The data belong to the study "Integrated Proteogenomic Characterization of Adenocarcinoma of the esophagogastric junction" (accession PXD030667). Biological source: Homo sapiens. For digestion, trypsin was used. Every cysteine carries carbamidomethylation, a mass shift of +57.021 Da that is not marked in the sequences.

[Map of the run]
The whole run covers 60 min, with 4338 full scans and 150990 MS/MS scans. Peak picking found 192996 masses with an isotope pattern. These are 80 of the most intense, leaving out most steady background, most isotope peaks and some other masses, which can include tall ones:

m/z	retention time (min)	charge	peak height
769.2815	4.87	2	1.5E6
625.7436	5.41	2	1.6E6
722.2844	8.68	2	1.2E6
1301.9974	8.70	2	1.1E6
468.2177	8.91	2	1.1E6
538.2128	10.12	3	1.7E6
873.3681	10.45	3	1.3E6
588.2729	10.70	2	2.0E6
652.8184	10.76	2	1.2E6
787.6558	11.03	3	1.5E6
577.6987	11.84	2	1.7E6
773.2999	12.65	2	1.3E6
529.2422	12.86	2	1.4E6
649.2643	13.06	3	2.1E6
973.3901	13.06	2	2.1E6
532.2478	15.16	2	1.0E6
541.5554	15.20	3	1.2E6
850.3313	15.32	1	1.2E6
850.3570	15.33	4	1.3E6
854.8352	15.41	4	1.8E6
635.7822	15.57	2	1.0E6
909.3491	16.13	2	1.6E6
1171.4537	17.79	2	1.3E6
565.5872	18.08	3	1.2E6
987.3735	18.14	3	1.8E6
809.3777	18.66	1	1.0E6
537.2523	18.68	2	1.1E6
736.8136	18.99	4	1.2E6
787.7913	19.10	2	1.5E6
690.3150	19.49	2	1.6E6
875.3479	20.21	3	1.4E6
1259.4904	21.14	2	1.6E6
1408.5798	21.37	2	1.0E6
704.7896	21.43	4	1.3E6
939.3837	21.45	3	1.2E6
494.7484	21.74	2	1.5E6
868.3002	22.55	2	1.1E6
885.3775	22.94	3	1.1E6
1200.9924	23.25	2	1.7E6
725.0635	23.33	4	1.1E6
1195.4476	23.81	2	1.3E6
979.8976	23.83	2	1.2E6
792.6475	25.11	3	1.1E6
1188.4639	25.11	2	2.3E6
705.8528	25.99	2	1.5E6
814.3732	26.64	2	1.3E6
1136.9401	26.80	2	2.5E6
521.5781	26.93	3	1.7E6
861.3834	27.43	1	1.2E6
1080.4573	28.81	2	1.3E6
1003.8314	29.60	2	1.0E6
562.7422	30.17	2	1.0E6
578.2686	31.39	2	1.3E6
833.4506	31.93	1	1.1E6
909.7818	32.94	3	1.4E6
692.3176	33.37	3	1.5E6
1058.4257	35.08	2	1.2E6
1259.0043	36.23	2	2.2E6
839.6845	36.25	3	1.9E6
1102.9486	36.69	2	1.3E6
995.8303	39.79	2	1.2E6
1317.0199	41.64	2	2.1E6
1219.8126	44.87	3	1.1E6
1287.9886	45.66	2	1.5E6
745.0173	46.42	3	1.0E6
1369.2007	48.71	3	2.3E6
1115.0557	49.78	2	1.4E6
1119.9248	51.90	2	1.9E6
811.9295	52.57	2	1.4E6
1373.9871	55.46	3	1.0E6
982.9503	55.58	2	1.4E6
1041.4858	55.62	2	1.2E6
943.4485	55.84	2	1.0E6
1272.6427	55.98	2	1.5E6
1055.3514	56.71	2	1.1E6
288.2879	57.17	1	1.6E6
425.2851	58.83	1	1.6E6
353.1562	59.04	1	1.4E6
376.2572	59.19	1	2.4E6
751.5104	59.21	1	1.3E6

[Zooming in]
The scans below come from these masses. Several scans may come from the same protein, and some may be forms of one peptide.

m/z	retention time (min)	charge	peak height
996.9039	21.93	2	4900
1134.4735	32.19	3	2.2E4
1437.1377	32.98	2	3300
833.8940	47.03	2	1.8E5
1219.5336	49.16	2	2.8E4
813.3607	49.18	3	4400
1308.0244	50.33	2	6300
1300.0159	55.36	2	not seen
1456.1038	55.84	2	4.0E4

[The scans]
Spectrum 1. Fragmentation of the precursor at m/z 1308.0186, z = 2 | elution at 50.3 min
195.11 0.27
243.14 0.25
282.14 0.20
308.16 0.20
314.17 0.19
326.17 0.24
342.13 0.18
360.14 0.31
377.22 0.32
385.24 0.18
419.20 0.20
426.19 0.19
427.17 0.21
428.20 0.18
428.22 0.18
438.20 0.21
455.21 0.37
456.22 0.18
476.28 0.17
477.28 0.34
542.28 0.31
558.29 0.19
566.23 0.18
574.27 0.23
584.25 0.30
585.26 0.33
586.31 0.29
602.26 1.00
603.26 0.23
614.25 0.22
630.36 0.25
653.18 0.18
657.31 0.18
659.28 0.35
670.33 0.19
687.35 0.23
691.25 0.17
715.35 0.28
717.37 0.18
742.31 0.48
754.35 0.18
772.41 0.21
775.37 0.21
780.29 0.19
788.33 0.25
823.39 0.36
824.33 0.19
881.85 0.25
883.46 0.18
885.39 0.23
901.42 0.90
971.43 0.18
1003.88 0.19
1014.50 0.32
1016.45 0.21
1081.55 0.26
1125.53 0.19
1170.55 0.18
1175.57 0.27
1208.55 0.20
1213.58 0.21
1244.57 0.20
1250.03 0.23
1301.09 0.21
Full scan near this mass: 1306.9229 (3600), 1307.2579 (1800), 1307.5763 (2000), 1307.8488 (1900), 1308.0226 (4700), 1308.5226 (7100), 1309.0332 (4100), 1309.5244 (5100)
What it could be:
1. ELTEELGELEAS[Phospho]S[Phospho]DEEAM[Oxidation]VTTR, probability 90%
Source protein: Isoform 5 of Ankyrin-2 (ANK2, Q01484-7)
Peak identities:
- 377.22: y3
- 476.28: y4
- 823.39: y7
- 243.14: b2
- 602.26: b5
- 715.35: b6
- 901.42: b8
- 1014.50: b9
- 630.36: y6-CH4SO
- 326.17: b3-H2O
- 455.21: b4-H2O
- 584.25: b5-H2O
- 754.35: b7-H2O
- 1125.53: b10-H2O
- 574.27: a5
- 314.17: internal LEA
- 342.13: internal TEE-H2O
- 360.14: internal TEE

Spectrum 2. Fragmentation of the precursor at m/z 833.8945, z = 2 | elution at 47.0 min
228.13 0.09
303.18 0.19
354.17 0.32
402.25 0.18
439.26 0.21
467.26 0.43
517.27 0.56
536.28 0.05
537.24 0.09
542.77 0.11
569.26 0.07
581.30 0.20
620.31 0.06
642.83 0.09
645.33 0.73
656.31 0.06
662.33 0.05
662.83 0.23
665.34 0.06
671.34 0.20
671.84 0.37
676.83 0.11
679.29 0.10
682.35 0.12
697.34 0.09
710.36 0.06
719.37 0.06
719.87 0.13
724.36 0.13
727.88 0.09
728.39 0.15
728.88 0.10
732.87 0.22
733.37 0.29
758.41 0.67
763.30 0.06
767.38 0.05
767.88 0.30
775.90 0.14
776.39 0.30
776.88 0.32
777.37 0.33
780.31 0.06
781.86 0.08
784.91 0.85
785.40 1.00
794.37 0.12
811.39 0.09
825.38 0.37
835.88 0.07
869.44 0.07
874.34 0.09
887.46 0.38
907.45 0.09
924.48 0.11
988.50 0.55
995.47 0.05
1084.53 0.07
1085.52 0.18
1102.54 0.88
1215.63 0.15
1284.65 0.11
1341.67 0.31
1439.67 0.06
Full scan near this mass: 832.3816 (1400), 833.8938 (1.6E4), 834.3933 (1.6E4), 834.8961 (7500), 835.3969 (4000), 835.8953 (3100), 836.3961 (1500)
What it could be:
1. NLGS[Phospho]INTELQDVQR, probability 99%
Source protein: Vesicle-trafficking protein SEC22b (SEC22B, O75396)
Peak identities:
- 303.18: y2
- 402.25: y3
- 517.27: y4
- 645.33: y5
- 758.41: y6
- 887.46: y7
- 988.50: y8
- 1102.54: y9
- 1215.63: y10
- 228.13: b2
- 679.29: b6
- 869.44: y7-H2O
- 1084.53: y9-H2O
- 1085.52: y9-NH3
- 542.77: y9-H2O^2
- 1284.65: y11-H3PO4
- 642.83: y11-H3PO4^2
- 1341.67: y12-H3PO4
- 671.34: y12-H3PO4^2
- 727.88: y13-H3PO4^2
- 354.17: b4-H3PO4
- 467.26: b5-H3PO4
- 581.30: b6-H3PO4
- 682.35: b7-H3PO4
- 763.30: b7-NH3
- 811.39: b8-H3PO4
- 924.48: b9-H3PO4
- 784.91: p-H3PO4^2
- 825.38: p-NH3^2
- 728.39: y13-H3PO4^2 isotope
- 785.40: p-H3PO4^2 isotope

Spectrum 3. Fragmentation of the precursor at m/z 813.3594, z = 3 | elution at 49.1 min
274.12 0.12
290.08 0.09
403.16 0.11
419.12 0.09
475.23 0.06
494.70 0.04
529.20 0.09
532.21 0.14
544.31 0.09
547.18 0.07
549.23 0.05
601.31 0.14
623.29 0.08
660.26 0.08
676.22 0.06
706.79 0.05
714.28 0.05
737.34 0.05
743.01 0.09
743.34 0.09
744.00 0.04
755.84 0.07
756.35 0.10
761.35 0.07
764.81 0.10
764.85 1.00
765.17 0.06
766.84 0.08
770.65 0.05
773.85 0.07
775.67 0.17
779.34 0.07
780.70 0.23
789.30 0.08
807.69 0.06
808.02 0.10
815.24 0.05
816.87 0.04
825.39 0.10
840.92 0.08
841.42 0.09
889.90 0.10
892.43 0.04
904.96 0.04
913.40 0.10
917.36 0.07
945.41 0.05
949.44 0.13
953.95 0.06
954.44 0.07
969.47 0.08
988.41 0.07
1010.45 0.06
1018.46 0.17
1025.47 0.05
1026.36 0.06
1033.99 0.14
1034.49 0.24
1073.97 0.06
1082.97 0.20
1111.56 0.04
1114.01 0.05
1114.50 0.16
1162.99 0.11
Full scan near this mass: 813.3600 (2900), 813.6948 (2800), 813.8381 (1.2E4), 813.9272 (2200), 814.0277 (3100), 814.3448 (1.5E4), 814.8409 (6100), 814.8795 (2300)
What it could be:
1. ICEEQEQALQEMGLHLS[Phospho]QSK, probability 50%
2. ICEEQEQALQEMGLHLSQS[Phospho]K, probability 45%
Localization is not certain.
Source protein: RUN and FYVE domain-containing protein 1 (RUFY1, Q96T51)
Peak identities (top candidate):
- 529.20: y4
- 779.34: y6
- 892.43: y7
- 949.44: y8
- 475.23: y8^2
- 761.35: y13^2
- 825.39: y14^2
- 889.90: y15^2
- 953.95: y16^2
- 1018.46: y17^2
- 1082.97: y18^2
- 1162.99: y19^2
- 775.67: y19^3
- 274.12: b2
- 403.16: b3
- 532.21: b4
- 660.26: b5
- 789.30: b6
- 917.36: b7
- 988.41: b8
- 544.31: y5-H3PO4
- 1111.56: y10-H3PO4
- 816.87: y14-NH3^2
- 840.92: y15-H3PO4^2
- 904.96: y16-H3PO4^2
- 945.41: y16-NH3^2
- 969.47: y17-H3PO4^2
- 1033.99: y18-H3PO4^2
- 1073.97: y18-H2O^2
- 1114.01: y19-H3PO4^2
- 780.70: p-H3PO4^3
- 807.69: p-NH3^3
- 419.12: internal CEE
- 547.18: internal CEEQ
- 841.42: y15-H3PO4^2 isotope
- 954.44: y16^2 isotope
- 1034.49: y18-H3PO4^2 isotope

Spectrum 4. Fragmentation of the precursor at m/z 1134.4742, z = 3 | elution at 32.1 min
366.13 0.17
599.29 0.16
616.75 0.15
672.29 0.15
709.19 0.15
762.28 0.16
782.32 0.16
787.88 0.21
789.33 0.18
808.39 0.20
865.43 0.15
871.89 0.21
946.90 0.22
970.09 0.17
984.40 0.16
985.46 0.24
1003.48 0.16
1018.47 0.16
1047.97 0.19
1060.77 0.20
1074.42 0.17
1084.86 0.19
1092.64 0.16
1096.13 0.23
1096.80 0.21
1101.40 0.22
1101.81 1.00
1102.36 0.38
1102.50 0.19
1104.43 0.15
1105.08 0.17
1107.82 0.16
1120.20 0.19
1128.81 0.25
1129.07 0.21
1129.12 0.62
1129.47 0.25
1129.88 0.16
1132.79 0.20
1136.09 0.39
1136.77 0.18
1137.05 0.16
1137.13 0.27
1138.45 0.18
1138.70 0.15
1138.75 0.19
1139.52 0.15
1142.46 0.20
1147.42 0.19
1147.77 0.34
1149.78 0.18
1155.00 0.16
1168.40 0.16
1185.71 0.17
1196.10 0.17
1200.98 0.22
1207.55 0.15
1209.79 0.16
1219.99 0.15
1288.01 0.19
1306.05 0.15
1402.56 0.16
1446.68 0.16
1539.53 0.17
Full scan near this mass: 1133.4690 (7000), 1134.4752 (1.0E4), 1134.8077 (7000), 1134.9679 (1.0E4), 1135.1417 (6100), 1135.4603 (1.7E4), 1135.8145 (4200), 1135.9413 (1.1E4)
What it could be: none found

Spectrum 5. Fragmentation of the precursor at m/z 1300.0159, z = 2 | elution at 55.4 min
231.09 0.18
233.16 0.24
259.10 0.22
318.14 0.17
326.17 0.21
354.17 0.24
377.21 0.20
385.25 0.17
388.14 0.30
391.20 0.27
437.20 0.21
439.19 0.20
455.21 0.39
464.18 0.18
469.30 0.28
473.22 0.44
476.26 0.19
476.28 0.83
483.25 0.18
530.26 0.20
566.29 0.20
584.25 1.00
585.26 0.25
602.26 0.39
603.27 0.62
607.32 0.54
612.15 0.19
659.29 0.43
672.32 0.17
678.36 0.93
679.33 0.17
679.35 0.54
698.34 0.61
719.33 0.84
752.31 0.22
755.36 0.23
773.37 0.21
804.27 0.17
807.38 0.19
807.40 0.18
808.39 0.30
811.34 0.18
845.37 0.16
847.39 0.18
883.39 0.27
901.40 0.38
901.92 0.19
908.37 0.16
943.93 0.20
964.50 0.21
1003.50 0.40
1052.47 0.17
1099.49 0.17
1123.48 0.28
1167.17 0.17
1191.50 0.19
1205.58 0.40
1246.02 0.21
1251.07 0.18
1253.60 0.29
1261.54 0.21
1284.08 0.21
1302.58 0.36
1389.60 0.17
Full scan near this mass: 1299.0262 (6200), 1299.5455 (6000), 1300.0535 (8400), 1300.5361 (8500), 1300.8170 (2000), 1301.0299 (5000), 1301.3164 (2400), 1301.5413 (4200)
Compared with scan 1, this peptide measures about 16.01 Da lighter. Recurring here: that scan's b5, b8, y3 and y4. Shifted by that mass: that scan's y7 to 807.40.
What it could be:
1. ELTEELGELEAS[Phospho]S[Phospho]DEEAMVTTR, probability 90%
Source protein: Isoform 5 of Ankyrin-2 (ANK2, Q01484-7)
Peak identities:
- 377.21: y3
- 476.28: y4
- 607.32: y5
- 678.36: y6
- 807.40: y7
- 473.22: b4
- 602.26: b5
- 901.40: b8
- 326.17: b3-H2O
- 455.21: b4-H2O
- 584.25: b5-H2O
- 883.39: b8-H2O

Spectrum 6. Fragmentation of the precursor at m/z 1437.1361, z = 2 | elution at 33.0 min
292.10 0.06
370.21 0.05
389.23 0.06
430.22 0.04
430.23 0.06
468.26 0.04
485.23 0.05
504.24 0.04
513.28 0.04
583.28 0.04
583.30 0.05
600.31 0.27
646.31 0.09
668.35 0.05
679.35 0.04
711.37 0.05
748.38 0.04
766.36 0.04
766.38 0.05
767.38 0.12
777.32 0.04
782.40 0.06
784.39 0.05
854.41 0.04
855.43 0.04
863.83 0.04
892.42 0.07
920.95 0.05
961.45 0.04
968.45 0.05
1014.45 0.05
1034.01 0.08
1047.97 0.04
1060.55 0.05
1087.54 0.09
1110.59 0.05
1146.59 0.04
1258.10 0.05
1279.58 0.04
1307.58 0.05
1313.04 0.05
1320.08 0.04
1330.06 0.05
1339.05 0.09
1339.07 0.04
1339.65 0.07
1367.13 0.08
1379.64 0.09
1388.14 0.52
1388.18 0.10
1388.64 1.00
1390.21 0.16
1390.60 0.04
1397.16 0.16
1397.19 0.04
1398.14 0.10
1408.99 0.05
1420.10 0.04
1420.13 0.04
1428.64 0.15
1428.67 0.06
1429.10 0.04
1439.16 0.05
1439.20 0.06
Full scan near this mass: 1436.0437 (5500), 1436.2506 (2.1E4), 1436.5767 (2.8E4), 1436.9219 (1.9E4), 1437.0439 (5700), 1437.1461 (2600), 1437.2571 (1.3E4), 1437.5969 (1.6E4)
What it could be:
1. RAPSTSPS[Phospho]FEGTQETYTVAHEENVR, probability 20%
2. RAPSTSPSFEGTQET[Phospho]YTVAHEENVR, probability 15%
3. RAPSTSPSFEGT[Phospho]QETYTVAHEENVR, probability 15%
4. RAPSTSPSFEGTQETYT[Phospho]VAHEENVR, probability 10%
Localization is not certain.
Source protein: MAPK regulated corepressor interacting protein 2 (MCRIP2, Q9BUT9), if the peptide is right
Peak identities (top candidate):
- 646.31: y5
- 854.41: y7
- 513.28: b5
- 600.31: b6
- 766.36: y6-NH3
- 583.28: b6-NH3
- 679.35: b7-H2O
- 766.38: b8-H3PO4
- 961.45: b18-H3PO4^2
- 1388.14: p-H3PO4^2
- 1428.64: p-NH3^2
- 1388.64: p-H3PO4^2 isotope

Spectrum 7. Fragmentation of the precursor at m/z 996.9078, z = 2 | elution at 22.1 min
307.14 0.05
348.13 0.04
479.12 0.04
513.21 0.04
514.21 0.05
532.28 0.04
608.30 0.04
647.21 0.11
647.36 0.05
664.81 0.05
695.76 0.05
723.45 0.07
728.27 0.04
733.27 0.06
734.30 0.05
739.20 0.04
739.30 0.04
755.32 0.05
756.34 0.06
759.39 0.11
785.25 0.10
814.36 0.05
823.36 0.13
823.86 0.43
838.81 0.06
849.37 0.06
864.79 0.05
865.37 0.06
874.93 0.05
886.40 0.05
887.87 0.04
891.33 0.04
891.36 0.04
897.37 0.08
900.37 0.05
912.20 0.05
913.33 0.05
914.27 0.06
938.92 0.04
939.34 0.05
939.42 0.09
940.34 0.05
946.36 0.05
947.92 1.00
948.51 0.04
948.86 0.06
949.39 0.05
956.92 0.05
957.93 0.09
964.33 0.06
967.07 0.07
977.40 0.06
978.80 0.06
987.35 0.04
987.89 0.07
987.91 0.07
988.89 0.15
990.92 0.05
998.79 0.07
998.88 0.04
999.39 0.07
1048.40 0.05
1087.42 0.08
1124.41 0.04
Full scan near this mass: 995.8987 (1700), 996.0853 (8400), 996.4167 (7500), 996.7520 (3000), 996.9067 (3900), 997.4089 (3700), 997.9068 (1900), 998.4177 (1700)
What it could be: no confident match

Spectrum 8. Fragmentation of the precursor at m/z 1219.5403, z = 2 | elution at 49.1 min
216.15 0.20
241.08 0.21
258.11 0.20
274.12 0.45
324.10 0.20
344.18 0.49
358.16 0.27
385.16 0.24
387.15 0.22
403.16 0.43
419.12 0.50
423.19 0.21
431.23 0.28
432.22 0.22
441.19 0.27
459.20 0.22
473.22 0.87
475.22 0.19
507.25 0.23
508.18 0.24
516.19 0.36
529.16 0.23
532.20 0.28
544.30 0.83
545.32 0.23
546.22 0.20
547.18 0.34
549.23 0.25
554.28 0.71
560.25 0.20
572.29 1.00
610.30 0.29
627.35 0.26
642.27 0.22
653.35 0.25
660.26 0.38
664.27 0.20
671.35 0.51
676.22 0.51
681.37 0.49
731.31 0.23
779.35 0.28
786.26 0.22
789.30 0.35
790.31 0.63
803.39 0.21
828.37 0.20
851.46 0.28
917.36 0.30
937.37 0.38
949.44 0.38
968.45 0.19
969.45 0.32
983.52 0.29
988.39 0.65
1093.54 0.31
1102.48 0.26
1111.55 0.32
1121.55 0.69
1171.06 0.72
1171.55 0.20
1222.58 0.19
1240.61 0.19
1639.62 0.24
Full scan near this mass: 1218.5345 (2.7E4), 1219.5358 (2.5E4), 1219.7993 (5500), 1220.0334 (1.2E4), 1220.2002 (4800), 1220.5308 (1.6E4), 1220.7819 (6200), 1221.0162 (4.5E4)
What it could be:
1. ICEEQEQALQEMGLHLSQS[Phospho]K, probability 70%
2. ICEEQEQALQEMGLHLS[Phospho]QSK, probability 30%
Localization is not certain.
Source protein: RUN and FYVE domain-containing protein 1 (RUFY1, Q96T51)
Peak identities (top candidate):
- 642.27: y5
- 779.35: y6
- 949.44: y8
- 274.12: b2
- 403.16: b3
- 532.20: b4
- 660.26: b5
- 789.30: b6
- 917.36: b7
- 988.39: b8
- 344.18: y3-H3PO4
- 431.23: y4-H3PO4
- 544.30: y5-H3PO4
- 681.37: y6-H3PO4
- 851.46: y8-H3PO4
- 1111.55: y10-H3PO4
- 969.45: y17-H3PO4^2
- 419.12: internal CEE
- 516.19: internal EEQE

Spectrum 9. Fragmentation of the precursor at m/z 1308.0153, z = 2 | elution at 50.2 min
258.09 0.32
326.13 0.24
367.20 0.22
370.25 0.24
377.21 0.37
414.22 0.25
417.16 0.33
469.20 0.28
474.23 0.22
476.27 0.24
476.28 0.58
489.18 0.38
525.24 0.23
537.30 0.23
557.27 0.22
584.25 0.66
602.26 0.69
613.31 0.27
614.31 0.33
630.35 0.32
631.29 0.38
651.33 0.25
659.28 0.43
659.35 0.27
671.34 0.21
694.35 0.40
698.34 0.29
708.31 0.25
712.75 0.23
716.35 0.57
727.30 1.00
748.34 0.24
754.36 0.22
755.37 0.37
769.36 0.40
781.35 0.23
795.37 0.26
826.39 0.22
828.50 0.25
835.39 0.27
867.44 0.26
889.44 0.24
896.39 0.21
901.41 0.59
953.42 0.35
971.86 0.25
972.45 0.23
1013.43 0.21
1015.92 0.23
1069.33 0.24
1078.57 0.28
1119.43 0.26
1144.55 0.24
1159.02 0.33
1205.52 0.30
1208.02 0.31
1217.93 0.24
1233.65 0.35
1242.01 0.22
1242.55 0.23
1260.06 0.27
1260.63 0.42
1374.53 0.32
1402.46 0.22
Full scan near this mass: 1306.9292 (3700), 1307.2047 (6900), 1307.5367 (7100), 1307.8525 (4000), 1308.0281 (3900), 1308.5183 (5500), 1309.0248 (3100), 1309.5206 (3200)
The same precursor as scan 1 and at about the same time. The peaks in common include that scan's b5, b8, y3 and y4.
What it could be:
1. ELTEELGELEAS[Phospho]S[Phospho]DEEAM[Oxidation]VTTR, probability 90%
Source protein: Isoform 5 of Ankyrin-2 (ANK2, Q01484-7)
Peak identities:
- 377.21: y3
- 476.28: y4
- 694.35: y6
- 602.26: b5
- 901.41: b8
- 630.35: y6-CH4SO
- 1374.53: y12-H3PO4
- 584.25: b5-H2O
- 754.36: b7-H2O

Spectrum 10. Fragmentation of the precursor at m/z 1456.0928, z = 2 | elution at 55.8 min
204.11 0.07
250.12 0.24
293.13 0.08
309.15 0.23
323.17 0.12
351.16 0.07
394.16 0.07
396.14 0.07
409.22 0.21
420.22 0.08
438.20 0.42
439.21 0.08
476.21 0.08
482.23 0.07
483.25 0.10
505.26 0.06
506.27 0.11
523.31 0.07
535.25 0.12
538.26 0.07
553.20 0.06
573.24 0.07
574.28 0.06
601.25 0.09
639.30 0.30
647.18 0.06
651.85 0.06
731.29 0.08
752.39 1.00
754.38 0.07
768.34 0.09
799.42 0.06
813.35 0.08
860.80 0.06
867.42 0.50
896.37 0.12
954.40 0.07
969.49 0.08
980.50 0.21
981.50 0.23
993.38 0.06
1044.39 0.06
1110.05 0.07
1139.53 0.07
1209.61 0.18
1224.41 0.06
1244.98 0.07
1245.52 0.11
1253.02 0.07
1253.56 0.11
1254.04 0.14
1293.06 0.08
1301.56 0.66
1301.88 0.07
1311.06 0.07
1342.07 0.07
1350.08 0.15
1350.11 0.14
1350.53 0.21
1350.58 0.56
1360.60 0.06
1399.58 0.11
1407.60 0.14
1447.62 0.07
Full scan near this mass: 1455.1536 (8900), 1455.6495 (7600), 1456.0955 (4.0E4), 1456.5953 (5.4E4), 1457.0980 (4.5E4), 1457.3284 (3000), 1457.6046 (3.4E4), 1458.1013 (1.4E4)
What it could be:
1. NPPPQDYESDDDS[Phospho]YEVLDLTEYAR, probability 65%
2. NPPPQDYES[Phospho]DDDSYEVLDLTEYAR, probability 25%
Localization is not certain.
Source protein: FUN14 domain-containing protein 1 (FUNDC1, Q8IVP5)
Peak identities (top candidate):
- 409.22: y3
- 538.26: y4
- 639.30: y5
- 752.39: y6
- 867.42: y7
- 980.50: y8
- 1350.53: y22^2
- 309.15: b3
- 1244.98: y20-NH3^2
- 1253.02: y21-H3PO4^2
- 1301.56: y22-H3PO4^2
- 1350.08: y23-H3PO4^2
- 394.16: internal TEY
- 420.22: internal PPPQ
- 438.20: internal PPQD
- 505.26: internal YEVL
- 535.25: internal PPPQD
- 981.50: y8 isotope

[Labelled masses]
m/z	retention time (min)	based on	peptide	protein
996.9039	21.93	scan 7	unknown	-
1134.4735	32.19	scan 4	unknown	-
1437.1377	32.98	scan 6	RAPSTSPS[Phospho]FEGTQETYTVAHEENVR (only a guess)	MCRIP2, if the peptide is right
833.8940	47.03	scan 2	NLGS[Phospho]INTELQDVQR	SEC22B
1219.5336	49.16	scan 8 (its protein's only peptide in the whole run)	ICEEQEQALQEMGLHLSQS[Phospho]K (site uncertain)	RUFY1 (rests on one peptide)
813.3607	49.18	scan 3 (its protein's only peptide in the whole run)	ICEEQEQALQEMGLHLS[Phospho]QSK (site uncertain)	RUFY1 (rests on one peptide)
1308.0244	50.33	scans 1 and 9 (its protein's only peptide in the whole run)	ELTEELGELEAS[Phospho]S[Phospho]DEEAM[Oxidation]VTTR	ANK2 (rests on one peptide)
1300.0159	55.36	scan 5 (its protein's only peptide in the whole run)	ELTEELGELEAS[Phospho]S[Phospho]DEEAMVTTR	ANK2 (rests on one peptide)
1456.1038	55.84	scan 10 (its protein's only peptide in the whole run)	NPPPQDYESDDDS[Phospho]YEVLDLTEYAR (site uncertain)	FUNDC1 (rests on one peptide)